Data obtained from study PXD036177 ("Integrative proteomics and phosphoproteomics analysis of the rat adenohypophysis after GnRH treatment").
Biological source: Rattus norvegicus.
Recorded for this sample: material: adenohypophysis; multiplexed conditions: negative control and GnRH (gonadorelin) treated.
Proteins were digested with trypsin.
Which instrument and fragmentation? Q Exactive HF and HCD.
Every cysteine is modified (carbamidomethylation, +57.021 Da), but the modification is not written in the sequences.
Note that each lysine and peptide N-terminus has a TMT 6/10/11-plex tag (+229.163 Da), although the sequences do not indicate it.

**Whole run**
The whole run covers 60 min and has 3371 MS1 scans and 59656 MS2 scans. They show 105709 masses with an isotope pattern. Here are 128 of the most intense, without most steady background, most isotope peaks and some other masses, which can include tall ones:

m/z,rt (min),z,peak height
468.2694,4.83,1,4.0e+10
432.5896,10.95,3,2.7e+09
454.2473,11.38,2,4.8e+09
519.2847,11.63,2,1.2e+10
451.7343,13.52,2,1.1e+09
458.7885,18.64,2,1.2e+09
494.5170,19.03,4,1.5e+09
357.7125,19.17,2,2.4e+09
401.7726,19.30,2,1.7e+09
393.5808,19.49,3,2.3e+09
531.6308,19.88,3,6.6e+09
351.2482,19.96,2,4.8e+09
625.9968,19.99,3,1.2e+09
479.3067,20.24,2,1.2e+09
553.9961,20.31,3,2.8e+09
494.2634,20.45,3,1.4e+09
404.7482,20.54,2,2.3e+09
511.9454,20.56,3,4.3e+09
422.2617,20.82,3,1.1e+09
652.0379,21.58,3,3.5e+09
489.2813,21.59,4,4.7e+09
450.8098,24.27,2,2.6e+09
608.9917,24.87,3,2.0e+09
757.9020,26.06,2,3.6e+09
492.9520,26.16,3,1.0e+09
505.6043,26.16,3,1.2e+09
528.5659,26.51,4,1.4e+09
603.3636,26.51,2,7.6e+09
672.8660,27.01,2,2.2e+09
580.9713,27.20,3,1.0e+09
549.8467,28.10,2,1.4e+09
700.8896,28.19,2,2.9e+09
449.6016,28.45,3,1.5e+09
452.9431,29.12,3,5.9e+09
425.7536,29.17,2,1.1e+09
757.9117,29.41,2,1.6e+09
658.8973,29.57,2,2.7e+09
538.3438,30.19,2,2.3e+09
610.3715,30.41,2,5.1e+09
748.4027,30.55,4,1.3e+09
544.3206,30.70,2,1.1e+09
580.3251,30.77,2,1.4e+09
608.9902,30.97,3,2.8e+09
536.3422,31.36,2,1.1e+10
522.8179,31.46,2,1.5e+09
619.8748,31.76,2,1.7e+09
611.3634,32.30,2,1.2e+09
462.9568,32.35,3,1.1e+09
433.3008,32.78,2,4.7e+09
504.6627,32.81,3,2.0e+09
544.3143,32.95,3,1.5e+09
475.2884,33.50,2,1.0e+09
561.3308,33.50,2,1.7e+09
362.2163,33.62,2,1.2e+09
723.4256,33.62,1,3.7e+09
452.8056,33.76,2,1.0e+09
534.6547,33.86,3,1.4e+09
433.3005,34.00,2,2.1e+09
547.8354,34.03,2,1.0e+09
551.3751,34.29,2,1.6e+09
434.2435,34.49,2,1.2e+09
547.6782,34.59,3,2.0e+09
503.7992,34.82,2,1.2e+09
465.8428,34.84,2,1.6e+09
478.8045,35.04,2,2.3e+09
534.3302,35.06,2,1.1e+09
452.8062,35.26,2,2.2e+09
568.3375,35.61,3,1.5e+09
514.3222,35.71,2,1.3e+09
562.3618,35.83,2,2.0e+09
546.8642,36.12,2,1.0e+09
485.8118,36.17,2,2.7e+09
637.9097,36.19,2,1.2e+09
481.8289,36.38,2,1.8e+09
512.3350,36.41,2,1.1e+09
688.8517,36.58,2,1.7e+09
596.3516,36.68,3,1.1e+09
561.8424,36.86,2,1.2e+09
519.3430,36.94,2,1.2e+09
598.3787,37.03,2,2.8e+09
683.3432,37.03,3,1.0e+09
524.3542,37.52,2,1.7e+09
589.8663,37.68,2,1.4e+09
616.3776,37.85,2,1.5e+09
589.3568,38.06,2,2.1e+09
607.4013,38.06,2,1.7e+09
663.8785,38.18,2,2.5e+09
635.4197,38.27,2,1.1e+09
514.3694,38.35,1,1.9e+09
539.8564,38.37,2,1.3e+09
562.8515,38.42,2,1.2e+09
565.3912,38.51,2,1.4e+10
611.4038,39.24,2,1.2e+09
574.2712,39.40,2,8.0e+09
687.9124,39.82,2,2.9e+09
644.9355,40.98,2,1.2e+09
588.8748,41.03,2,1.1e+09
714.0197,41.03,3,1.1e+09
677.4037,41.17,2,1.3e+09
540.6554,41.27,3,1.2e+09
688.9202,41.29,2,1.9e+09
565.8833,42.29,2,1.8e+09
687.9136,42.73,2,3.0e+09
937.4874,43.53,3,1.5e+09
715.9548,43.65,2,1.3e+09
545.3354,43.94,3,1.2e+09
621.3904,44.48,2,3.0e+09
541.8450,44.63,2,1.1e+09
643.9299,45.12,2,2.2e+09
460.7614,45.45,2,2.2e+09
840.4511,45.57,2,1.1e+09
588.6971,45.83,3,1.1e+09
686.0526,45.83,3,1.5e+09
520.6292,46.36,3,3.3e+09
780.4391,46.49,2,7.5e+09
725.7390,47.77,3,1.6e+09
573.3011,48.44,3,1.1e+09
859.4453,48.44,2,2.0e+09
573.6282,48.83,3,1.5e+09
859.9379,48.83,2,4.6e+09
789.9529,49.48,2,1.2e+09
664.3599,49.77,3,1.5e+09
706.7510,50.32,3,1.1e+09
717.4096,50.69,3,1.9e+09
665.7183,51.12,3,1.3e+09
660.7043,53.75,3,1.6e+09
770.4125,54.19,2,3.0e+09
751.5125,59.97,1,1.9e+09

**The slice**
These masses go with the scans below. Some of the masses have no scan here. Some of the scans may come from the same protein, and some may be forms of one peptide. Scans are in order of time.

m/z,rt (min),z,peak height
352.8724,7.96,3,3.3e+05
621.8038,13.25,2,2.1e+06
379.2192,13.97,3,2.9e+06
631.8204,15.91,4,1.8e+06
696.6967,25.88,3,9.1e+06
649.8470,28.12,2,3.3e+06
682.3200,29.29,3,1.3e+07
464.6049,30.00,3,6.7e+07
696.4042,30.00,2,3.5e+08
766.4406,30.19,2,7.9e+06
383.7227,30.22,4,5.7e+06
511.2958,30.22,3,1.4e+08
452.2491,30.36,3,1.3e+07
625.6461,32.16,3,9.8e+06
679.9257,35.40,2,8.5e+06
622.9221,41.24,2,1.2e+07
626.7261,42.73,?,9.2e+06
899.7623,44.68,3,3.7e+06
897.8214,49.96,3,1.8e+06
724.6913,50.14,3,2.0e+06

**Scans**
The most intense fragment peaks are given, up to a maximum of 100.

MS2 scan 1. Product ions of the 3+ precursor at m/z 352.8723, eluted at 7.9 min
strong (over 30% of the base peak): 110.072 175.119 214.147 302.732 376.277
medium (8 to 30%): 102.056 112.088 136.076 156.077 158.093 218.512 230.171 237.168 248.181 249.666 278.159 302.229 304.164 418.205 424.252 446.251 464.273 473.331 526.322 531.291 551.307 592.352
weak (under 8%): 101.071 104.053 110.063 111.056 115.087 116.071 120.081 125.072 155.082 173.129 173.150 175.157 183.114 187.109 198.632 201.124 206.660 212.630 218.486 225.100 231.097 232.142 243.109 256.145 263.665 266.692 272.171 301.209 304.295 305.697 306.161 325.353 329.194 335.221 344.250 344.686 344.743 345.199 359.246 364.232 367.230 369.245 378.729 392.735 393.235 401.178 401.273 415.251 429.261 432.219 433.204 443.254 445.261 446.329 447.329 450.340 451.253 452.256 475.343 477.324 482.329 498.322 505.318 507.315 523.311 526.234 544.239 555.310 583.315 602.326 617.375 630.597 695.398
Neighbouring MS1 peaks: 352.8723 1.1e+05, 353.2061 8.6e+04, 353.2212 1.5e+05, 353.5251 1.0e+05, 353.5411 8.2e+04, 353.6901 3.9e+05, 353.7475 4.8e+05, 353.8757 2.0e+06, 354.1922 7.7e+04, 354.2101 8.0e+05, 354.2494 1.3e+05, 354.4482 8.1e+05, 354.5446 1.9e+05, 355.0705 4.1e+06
Best match: unassigned

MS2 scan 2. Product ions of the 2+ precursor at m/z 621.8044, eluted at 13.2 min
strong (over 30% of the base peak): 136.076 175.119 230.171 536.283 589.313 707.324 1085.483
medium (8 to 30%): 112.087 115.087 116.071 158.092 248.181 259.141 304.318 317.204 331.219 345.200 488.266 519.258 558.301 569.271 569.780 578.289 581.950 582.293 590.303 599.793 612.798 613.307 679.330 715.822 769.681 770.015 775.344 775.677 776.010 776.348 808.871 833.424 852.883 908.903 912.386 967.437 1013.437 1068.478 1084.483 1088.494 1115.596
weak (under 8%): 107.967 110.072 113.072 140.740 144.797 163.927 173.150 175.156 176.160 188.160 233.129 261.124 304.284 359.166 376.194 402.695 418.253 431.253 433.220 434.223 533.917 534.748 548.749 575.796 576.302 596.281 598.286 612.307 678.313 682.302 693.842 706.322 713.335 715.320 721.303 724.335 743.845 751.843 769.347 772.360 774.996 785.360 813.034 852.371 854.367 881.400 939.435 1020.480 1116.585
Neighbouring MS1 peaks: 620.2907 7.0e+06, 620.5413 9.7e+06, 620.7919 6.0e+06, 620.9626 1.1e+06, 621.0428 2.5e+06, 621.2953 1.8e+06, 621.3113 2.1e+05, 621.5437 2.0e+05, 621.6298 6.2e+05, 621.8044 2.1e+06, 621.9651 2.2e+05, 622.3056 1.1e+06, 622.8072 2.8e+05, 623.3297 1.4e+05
Best match: TSCEPYTR
Confidence in the match: 98%
Matched peaks: R-NH3 immonium 112.087, Y immonium 136.076, y1-NH3 158.092, y1 175.119, tag ion 230.171, y2-NH3 259.141, b1 331.219, b2 418.253, y4-NH3 519.258, y4 536.283, b3 578.289, p-H2O^2+ 612.798, a4 679.330, b4 707.324, y7 912.386, b6 967.437, b7 1068.478

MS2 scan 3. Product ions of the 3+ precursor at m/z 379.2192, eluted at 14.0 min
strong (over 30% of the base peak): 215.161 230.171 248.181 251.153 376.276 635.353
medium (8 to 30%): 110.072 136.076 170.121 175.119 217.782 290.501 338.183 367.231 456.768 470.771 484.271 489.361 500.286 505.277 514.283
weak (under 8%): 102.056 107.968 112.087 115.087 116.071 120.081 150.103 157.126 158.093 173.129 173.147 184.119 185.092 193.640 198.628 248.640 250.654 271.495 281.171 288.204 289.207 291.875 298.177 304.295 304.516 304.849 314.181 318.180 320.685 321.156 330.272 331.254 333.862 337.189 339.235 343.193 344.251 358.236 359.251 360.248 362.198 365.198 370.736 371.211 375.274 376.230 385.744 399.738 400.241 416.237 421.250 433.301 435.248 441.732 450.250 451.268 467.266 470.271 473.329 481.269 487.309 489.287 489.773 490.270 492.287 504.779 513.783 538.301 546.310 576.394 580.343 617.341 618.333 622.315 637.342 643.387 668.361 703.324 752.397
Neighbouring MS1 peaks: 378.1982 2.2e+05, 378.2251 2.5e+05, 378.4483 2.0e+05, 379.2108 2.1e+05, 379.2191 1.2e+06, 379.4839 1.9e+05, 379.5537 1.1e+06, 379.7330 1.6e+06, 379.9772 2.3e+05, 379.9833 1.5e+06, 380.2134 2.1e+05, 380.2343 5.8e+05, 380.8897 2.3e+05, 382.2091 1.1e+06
Best match: RDPSLYR
Confidence in the match: 99%
Matched peaks: R-NH3 immonium 112.087, Y immonium 136.076, y1-NH3 158.093, y1 175.119, b1^2+ 193.640, tag ion 230.171, b2^2+ 251.153, PSL internal 298.177, y5^2+ 318.180, y2-NH3 321.156, y2 338.183, b4^2+ 343.193, b5^2+ 399.738, b5^2+ iso1 400.241, y3 451.268, b6^2+ 481.269, b2-NH3 484.271, y4 538.301, b3-H2O 580.343, y5-H2O 617.341, y5 635.353, b4-NH3 668.361

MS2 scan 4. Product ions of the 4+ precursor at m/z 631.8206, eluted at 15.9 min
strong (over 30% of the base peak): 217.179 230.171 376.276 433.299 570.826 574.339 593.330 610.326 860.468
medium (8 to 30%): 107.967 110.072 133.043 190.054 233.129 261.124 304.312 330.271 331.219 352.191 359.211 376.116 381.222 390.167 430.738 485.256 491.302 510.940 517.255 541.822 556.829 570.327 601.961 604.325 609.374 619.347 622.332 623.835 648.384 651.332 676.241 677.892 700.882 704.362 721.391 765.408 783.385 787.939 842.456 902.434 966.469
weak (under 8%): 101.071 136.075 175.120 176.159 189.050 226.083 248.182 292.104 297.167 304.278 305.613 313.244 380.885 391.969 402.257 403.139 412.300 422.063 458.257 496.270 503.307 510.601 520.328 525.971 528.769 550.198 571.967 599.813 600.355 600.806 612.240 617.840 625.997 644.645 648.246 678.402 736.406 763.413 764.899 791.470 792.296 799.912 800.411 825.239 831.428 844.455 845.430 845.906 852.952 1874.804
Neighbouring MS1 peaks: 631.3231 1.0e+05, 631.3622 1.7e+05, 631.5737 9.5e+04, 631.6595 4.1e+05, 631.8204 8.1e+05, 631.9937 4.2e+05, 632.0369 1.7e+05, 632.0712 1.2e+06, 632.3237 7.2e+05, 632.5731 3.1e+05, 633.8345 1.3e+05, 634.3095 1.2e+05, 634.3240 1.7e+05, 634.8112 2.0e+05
Best match: EHTGEKPYECNQCGK
Confidence in the match: 99%
Matched peaks: Q immonium 101.071, H immonium 110.072, C(cam) immonium 133.043, Y immonium 136.075, tag ion 230.171, y3^2+ 297.167, a1 331.219, b1 359.211, y1 376.276, b6^3+ 380.885, b6^3+ iso1 381.222, PYE internal 390.167, CNQ internal 403.139, y2 433.299, b2 496.270, b9^3+ 510.601, PYEC internal 550.198, b6^2+ 570.826, y3 593.330, b11^3+ 601.961, b7^2+ 619.347, b12^3+ 644.645, b8^2+ 700.882, y4-NH3 704.362, y4 721.391, b9^2+ 765.408, b5 783.385, PYECNQ internal 792.296, b10^2+ 845.430, b11^2+ 902.434, b12^2+ 966.469

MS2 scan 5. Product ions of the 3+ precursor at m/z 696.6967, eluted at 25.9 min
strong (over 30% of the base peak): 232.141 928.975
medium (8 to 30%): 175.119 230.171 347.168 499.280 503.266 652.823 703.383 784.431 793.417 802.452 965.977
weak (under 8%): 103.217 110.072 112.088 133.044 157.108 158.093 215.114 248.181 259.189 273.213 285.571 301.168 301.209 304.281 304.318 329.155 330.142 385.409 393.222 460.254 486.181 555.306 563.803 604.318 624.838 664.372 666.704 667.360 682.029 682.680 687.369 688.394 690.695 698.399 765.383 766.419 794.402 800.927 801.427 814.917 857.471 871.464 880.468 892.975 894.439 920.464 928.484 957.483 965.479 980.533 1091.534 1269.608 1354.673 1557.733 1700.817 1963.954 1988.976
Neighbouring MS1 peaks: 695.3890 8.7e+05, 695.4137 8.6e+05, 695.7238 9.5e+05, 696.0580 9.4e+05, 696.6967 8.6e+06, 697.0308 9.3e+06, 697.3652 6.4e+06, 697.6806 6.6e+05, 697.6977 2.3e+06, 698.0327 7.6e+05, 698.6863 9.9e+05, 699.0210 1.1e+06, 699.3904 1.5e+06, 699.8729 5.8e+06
Best match: ASDTVVCEGRPQVLN(+0.98)GR
Confidence in the match: 99%
Matched peaks: R-NH3 immonium 112.088, C(cam) immonium 133.044, y1-H2O 157.108, y1-NH3 158.093, y1 175.119, y2-NH3 215.114, tag ion 230.171, y2 232.141, a1 273.213, b1 301.209, y3-H2O 329.155, y3-NH3 330.142, y3 347.168, y4 460.254, y9^2+ 499.280, b3 503.266, y10^2+ 563.803, b4 604.318, b10^2+ 652.823, p-H2O^3+ 690.695, b5 703.383, b12^2+ 765.383, y7 784.431, y14^2+ 793.417, b6 802.452, b13^2+ 814.917, b14^2+ 871.464, y16^2+ 894.439, b15-NH3^2+ 920.464, b15^2+ 928.975, b16^2+ 957.483, y9-NH3 980.533, b8 1091.534, y11-NH3 1269.608

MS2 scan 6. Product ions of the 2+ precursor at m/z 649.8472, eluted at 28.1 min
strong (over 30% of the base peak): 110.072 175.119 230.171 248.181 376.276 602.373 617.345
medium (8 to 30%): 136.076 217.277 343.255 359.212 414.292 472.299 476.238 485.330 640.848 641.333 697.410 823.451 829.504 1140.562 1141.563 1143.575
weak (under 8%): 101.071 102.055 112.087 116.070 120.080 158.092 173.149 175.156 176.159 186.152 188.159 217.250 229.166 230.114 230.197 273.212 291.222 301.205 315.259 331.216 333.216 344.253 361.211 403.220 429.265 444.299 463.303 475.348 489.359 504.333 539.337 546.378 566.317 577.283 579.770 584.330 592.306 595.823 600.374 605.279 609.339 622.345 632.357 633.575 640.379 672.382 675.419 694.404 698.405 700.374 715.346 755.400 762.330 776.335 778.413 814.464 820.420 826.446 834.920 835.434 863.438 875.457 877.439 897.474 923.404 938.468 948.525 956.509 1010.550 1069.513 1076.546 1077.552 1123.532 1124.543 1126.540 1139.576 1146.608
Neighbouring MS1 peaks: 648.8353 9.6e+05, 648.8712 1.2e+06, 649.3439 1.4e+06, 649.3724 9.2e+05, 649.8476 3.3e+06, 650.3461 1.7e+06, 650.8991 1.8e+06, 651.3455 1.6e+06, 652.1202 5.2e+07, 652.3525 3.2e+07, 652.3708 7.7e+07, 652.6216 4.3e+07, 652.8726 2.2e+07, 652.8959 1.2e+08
Best match: MDEGNFK
Confidence in the match: 90%
Matched peaks: E immonium 102.055, F immonium 120.080, tag ion 230.171, a1 333.216, b1 361.211, y1 376.276, y5-H2O^2+ 403.220, b2 476.238, a3 577.283, b3 605.279, p-NH3^2+ 641.333, y4 694.404, b5 776.335, y5 823.451, b6 923.404, y6 938.468

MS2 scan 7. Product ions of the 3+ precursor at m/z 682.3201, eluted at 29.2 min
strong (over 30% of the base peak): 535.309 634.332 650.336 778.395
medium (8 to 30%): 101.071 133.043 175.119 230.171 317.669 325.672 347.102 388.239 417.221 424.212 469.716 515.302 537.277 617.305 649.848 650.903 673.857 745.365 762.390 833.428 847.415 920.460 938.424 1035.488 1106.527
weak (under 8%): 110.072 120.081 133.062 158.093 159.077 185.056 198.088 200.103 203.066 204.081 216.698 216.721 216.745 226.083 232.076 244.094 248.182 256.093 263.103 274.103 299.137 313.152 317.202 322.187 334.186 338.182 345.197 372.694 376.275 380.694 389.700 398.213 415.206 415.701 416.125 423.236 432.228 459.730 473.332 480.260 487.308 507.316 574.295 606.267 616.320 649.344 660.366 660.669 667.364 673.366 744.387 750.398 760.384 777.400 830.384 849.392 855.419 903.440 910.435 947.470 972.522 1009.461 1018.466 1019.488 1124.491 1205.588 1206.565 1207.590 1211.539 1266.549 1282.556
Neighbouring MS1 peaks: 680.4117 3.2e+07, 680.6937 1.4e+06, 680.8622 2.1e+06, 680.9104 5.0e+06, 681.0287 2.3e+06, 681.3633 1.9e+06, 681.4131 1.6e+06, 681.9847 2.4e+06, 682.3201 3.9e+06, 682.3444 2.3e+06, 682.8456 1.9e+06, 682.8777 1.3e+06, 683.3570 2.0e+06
Best match: SAFDQCADSAQPGGTFR as its M+1 isotope
Confidence in the match: 99%
Matched peaks: Q immonium 101.071, F immonium 120.081, C(cam) immonium 133.043, y1-NH3 158.093, SA internal 159.077, y1 175.119, DS-H2O internal 185.056, AQ internal 200.103, DS internal 203.066, CA-CO internal 204.081, tag ion 230.171, CA internal 232.076, DQ internal 244.094, ADS-H2O internal 256.093, FD internal 263.103, ADS internal 274.103, PGGT internal 313.152, b1 317.202, y6^2+ 317.669, y2 322.187, CAD internal 347.102, y7-H2O^2+ 372.694, b2 388.239, y8^2+ 417.221, y3 423.236, y4 480.260, a3 507.316, b3 535.309, y5 537.277, y6-H2O 616.320, y6-NH3 617.305, y6 634.332, b4 650.336, y7-H2O 744.387, y7-NH3 745.365, a5 750.398, b5-H2O 760.384, y7 762.390, b5 778.395, y8 833.428, y9-NH3 903.440, a6 910.435, y9 920.460, b6 938.424, b7 1009.461, y10-NH3 1018.466, y10 1035.488, y11 1106.527, b8 1124.491, y12 1266.549, b10 1282.556

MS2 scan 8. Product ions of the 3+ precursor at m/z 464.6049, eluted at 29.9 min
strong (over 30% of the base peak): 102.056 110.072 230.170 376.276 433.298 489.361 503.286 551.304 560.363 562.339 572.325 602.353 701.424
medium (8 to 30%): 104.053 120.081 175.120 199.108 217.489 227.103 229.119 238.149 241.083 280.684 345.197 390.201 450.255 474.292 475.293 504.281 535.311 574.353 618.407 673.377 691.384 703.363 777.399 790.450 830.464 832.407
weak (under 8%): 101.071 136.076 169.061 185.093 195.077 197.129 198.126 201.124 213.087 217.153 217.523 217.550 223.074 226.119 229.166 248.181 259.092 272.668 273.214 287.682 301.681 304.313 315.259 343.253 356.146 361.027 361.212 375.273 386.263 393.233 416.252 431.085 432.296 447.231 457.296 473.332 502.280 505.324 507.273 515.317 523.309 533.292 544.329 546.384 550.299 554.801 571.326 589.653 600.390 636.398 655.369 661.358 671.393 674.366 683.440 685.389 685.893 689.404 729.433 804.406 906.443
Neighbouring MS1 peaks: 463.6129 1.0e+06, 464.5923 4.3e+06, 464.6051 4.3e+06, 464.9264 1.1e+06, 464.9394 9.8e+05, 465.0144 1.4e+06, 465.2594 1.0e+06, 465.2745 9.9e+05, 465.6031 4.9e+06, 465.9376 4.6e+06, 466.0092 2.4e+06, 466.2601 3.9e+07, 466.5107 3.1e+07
Best match: CIVVEEGK
Confidence in the match: 99%
Matched peaks: E immonium 102.056, y2^2+ 217.153, tag ion 230.170, y3-H2O^2+ 272.668, y1 376.276, b1 390.201, y2 433.298, a2 475.293, b2 503.286, y3-H2O 544.329, y3 562.339, b3 602.353, y4-H2O 673.377, y4 691.384, b4 701.424, y5 790.450, b5 830.464

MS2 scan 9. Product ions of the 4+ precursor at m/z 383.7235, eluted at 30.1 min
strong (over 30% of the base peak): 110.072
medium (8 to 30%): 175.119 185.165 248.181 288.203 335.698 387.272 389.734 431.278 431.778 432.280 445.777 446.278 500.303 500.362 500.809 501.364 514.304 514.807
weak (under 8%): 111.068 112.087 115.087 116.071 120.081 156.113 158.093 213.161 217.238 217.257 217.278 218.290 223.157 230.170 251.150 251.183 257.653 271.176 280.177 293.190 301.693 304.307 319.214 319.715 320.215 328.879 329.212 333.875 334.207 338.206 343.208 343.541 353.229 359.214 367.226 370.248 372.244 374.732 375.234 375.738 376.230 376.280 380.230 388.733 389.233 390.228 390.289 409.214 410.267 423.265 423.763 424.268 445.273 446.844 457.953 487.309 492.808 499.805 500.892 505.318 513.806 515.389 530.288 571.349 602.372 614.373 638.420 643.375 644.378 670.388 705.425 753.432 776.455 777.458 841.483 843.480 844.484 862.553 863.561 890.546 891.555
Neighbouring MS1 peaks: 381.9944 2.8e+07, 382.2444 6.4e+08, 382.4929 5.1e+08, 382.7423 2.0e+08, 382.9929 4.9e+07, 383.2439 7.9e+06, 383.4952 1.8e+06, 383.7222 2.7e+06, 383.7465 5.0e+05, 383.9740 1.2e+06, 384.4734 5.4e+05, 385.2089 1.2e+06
Best match: HFVGM(+15.99)LPEK
Confidence in the match: 99%
Matched peaks: H immonium 110.072, F immonium 120.081, tag ion 230.170, b2^2+ 257.653, y3^2+ 301.693, b4^2+ 335.698, b1 367.226, y1 376.280, b5^2+ 409.214, y2-H2O 487.309, y2 505.318, b2 514.304, y3 602.372, b4 670.388, y5-H2O 844.484

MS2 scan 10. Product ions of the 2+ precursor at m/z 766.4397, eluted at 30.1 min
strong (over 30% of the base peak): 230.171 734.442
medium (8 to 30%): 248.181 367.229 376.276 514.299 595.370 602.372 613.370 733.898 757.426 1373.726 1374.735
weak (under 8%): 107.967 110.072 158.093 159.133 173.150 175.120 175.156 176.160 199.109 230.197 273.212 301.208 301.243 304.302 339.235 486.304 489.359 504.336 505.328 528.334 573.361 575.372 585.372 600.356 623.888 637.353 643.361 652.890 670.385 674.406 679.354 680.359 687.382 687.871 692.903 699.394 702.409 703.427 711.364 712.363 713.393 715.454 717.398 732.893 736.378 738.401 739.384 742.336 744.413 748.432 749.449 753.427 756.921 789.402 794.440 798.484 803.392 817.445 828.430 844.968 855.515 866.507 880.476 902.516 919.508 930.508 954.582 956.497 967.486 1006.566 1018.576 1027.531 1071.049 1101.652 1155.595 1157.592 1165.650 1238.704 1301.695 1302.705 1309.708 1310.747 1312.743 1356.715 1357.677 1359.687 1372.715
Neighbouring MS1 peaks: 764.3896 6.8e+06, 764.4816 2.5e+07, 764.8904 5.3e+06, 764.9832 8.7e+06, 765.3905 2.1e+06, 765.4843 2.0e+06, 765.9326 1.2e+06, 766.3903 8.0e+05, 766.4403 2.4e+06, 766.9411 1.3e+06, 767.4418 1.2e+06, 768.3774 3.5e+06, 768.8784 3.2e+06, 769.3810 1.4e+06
The same neutral mass as scan 9, in a different charge state and at about the same time. The peaks in common include that scan's b1, b2, b4, y1 and y3.
Best match: HFVGM(+15.99)LPEK
Confidence in the match: 99%
Matched peaks: H immonium 110.072, tag ion 230.171, a1 339.235, b1 367.229, y1 376.276, a2 486.304, b2 514.299, a3 585.372, y3 602.372, b3 613.370, b4 670.385, y4 715.454, p-CH4SO^2+ 734.442, b5-CH4SO 753.427, p-H2O^2+ 757.426, y6-CH4SO 855.515, b6-CH4SO 866.507, a6 902.516, y6 919.508, b6 930.508, y7-CH4SO 954.582, y7 1018.576, y8-CH4SO 1101.652, y8 1165.650

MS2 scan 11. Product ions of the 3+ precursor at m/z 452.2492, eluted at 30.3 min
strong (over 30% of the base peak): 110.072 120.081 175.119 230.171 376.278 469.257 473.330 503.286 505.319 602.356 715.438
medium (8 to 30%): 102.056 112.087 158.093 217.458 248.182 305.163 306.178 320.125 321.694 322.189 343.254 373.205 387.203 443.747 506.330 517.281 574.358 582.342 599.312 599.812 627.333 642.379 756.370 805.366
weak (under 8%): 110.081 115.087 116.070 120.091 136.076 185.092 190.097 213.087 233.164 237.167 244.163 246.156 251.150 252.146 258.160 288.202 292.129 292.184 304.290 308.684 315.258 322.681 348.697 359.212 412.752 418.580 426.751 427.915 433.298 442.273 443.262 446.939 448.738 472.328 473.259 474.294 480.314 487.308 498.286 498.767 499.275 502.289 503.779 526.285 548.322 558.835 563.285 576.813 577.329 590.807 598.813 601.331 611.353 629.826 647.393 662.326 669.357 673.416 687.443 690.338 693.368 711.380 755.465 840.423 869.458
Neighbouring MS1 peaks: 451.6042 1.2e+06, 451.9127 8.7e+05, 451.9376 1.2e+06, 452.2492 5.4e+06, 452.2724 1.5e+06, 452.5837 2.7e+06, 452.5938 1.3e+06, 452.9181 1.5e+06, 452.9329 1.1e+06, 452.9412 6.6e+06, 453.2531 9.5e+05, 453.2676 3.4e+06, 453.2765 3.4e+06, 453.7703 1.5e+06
Best match: EREELFFR
Confidence in the match: 99%
Matched peaks: E immonium 102.056, R-NH3 immonium 112.087, F immonium 120.081, y1-NH3 158.093, y1 175.119, tag ion 230.171, b2^2+ 258.160, y2-NH3 305.163, y2 322.189, b3^2+ 322.681, b1 359.212, b4^2+ 387.203, b5^2+ 443.747, y3 469.257, b2-NH3 498.286, y7^2+ 498.767, b6^2+ 517.281, y4 582.342, b7^2+ 590.807, b3-NH3 627.333, y5-H2O 693.368, y5 711.380, b4-NH3 756.370, y6 840.423, b5-NH3 869.458
Likely also present: LCVLHEK, 3+, precursor 452.94. Ions: y1 376.278, b2 503.286, y2 505.319, b3 602.356, y3 642.379, b4 715.438, y4 755.465

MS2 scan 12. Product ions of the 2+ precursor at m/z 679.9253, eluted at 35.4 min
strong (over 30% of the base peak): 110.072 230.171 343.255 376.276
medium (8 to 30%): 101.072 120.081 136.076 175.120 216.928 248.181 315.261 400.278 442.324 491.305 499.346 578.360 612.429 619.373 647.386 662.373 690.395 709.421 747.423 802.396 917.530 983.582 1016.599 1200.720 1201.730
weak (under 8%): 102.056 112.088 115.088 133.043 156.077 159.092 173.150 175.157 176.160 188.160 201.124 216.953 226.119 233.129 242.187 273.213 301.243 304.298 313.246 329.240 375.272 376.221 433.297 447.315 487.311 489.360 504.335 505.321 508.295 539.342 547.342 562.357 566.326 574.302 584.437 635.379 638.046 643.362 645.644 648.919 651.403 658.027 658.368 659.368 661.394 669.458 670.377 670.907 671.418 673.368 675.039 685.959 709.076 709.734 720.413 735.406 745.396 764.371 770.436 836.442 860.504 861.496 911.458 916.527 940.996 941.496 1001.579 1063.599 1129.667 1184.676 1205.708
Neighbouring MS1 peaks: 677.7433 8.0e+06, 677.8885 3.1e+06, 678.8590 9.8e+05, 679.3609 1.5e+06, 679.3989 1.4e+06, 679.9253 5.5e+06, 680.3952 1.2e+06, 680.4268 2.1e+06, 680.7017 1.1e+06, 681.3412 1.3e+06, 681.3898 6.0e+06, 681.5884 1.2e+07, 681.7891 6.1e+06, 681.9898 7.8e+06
Best match: IVGLGAQDK
Confidence in the match: 99%
Matched peaks: Q immonium 101.072, tag ion 230.171, a1 315.261, b1 343.255, y1 376.276, b2 442.324, y2 491.305, b3 499.346, a4 584.437, b4 612.429, y3 619.373, b5 669.458, p-NH3^2+ 671.418, y4-NH3 673.368, y4 690.395, y5 747.423, y6 860.504, y7 917.530, b8 983.582, y8 1016.599

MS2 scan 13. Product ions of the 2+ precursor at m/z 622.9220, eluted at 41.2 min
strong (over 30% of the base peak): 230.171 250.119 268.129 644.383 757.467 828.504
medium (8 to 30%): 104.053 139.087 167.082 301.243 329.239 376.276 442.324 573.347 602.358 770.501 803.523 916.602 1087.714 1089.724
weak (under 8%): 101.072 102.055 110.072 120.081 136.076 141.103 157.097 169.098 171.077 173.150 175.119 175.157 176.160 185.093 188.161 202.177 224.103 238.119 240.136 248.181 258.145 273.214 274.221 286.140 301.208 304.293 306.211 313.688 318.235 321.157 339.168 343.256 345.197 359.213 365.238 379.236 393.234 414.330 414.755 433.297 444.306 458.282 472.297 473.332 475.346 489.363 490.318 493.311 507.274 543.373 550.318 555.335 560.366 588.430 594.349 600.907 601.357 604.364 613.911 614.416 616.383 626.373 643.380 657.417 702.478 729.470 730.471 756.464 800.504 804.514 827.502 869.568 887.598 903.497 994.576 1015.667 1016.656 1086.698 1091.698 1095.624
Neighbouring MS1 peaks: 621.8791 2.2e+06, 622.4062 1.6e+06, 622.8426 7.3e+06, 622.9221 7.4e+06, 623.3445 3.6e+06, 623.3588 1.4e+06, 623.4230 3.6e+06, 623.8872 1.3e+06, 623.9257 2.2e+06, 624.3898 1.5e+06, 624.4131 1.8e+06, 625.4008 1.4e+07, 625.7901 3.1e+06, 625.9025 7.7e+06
Best match: VITNLVK
Confidence in the match: 99%
Matched peaks: tag ion 230.171, a1 301.243, b1 329.239, y1 376.276, a2 414.330, b2 442.324, y2 475.346, b3 543.373, y3 588.430, p-H2O^2+ 613.911, p-NH3^2+ 614.416, b4 657.417, y4 702.478, b5 770.501, y5 803.523, b6 869.568, y6 916.602

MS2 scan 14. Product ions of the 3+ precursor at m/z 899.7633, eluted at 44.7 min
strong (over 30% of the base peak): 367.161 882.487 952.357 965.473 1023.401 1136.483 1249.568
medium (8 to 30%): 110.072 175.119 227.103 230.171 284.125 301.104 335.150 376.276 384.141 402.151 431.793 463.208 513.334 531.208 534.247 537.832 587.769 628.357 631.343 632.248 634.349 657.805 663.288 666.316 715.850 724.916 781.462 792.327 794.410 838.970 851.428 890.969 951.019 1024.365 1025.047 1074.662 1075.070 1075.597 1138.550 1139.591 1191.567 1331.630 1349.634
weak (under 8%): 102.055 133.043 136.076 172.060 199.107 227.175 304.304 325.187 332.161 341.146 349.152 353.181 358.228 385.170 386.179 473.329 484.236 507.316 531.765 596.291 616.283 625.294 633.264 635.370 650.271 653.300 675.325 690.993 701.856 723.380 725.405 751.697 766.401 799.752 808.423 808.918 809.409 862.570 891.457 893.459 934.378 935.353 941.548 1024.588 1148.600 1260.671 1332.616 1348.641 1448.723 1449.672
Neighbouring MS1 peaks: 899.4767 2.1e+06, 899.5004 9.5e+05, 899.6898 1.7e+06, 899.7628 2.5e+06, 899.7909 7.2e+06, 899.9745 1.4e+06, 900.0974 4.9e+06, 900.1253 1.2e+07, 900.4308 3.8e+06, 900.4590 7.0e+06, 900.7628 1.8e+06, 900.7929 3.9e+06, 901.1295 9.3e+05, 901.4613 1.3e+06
Best match: QCIYGNPEGTVLLACEEAQCR
Confidence in the match: 99%
Matched peaks: E immonium 102.055, C(cam) immonium 133.043, Y immonium 136.076, y1 175.119, PE-CO internal 199.107, PE internal 227.103, LL internal 227.175, tag ion 230.171, PEG internal 284.125, y2 335.150, NPE internal 341.146, b1 358.228, PEGT internal 385.170, y3 463.208, y4 534.247, y10-H2O^2+ 616.283, y10^2+ 625.294, b3 631.343, y5 663.288, y6 792.327, b4 794.410, b5 851.428, y7 952.357, b6 965.473, y8 1023.401, y9 1136.483, b8 1191.567, y10 1249.568, b10-H2O 1331.630, b10-NH3 1332.616, y11 1348.641, b10 1349.634, y12 1449.672

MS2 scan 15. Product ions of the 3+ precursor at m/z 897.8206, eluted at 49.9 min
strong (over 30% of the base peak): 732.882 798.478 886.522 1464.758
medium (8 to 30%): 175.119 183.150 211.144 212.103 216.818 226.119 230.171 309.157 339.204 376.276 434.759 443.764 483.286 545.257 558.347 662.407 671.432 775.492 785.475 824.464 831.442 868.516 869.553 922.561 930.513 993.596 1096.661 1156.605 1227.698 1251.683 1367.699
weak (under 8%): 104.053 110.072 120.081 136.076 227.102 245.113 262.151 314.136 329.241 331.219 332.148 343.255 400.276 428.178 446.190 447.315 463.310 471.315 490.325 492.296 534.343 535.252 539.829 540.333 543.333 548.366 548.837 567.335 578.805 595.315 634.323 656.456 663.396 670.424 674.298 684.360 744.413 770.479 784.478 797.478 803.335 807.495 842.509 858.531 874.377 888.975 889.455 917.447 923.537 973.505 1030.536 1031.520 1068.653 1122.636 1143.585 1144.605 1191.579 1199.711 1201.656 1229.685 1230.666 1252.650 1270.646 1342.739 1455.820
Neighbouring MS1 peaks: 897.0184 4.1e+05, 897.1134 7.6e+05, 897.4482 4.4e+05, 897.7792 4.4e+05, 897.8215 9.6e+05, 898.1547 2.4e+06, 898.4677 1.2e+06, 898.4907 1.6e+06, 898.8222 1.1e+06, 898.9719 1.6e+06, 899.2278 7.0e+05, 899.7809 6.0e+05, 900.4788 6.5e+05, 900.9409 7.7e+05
Best match: AVASLNTPLMPPNPEVSPMEVIR
Confidence in the match: 98%
Matched peaks: M immonium 104.053, y1 175.119, PL-CO internal 183.150, PL internal 211.144, PN internal 212.103, PE internal 227.102, tag ion 230.171, PPN internal 309.157, b2 400.276, b3 471.315, PPNPE internal 535.252, b4-H2O 540.333, b4 558.347, y10^2+ 578.805, PPNPEV internal 634.323, b5 671.432, y12^2+ 684.360, y13^2+ 732.882, y6 744.413, b6 785.475, y7 831.442, a7 858.531, b7-H2O 868.516, b7 886.522, y8 930.513, b9 1096.661, y10 1156.605, a10 1199.711, b10 1227.698, y11-H2O 1252.650, y11 1270.646, y12 1367.699, y13 1464.758

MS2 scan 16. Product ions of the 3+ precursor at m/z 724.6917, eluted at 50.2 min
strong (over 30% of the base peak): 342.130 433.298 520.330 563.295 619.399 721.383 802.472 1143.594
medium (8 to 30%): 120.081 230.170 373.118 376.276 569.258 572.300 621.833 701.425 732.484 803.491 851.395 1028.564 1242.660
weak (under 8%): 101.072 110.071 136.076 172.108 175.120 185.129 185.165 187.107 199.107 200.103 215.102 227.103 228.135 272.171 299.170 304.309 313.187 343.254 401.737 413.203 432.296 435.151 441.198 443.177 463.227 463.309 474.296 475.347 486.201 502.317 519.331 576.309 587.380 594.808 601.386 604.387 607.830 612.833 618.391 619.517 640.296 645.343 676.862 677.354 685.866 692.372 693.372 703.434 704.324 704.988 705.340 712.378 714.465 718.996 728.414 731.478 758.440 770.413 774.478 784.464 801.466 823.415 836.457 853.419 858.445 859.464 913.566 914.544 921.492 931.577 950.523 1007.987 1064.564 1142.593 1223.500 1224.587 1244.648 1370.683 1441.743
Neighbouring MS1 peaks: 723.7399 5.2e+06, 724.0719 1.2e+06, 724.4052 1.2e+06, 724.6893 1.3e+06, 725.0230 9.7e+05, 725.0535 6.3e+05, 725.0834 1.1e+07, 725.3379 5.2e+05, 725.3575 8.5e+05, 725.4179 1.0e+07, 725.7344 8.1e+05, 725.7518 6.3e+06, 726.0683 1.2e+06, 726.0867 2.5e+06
Best match: EDETFPCDLIFLSSNR
Confidence in the match: 90%
Matched peaks: F immonium 120.081, y1 175.120, tag ion 230.170, y4 463.227, y5 576.309, b4 704.324, p-NH3^3+ 718.996, y7 836.457, b5 851.395, y9 1064.564, b8 1223.500, y10 1224.587

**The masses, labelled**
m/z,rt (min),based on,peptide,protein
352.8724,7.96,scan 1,unknown,-
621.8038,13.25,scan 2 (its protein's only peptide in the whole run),TSCEPYTR,Tubgcp6 (rests on one peptide)
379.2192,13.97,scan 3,RDPSLYR,Atp11a
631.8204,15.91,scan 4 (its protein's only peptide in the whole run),EHTGEKPYECNQCGK,Zinc finger protein 431-like (A0A8I5ZQK4) (rests on one peptide)
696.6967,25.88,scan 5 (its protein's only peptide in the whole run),ASDTVVCEGRPQVLN(+0.98)GR,Pitpnm1 (rests on one peptide)
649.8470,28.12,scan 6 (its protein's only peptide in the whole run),MDEGNFK,Ncam1 (rests on one peptide)
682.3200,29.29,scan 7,SAFDQCADSAQPGGTFR as its M+1 isotope,Ube3c
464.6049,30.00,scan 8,CIVVEEGK,Dstn
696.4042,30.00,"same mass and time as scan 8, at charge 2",CIVVEEGK,Dstn
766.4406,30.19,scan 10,HFVGM(+15.99)LPEK,Dstn
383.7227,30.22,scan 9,HFVGM(+15.99)LPEK,Dstn
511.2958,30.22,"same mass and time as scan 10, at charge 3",HFVGM(+15.99)LPEK,Dstn
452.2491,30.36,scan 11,EREELFFR,Atp11a
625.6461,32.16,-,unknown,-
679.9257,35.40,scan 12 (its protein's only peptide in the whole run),IVGLGAQDK,Fcn1 (rests on one peptide)
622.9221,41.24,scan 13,VITNLVK,Ube3c
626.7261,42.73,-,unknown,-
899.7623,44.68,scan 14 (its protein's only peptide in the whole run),QCIYGNPEGTVLLACEEAQCR,Cpn2 (rests on one peptide)
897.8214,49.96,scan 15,AVASLNTPLMPPNPEVSPMEVIR,Ephx2
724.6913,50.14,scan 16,EDETFPCDLIFLSSNR,Atp11a

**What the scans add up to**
- Scans 3, 11 and 16: 3 peptides of Phospholipid-transporting ATPase (Atp11a, D4A7K5). These scans cover residues 156-171, 466-473 and 949-955 of its 1187 residues.
- Scans 7 and 13: 2 peptides of Ubiquitin-protein ligase E3C (Ube3c, D3ZHB7). These scans cover residues 71-87 and 604-610 of its 1083 residues.
- Scans 8, 9 and 10: 2 peptides of Destrin (Dstn, Q7M0E3). These scans cover residues 46-53 and 70-78 of its 165 residues.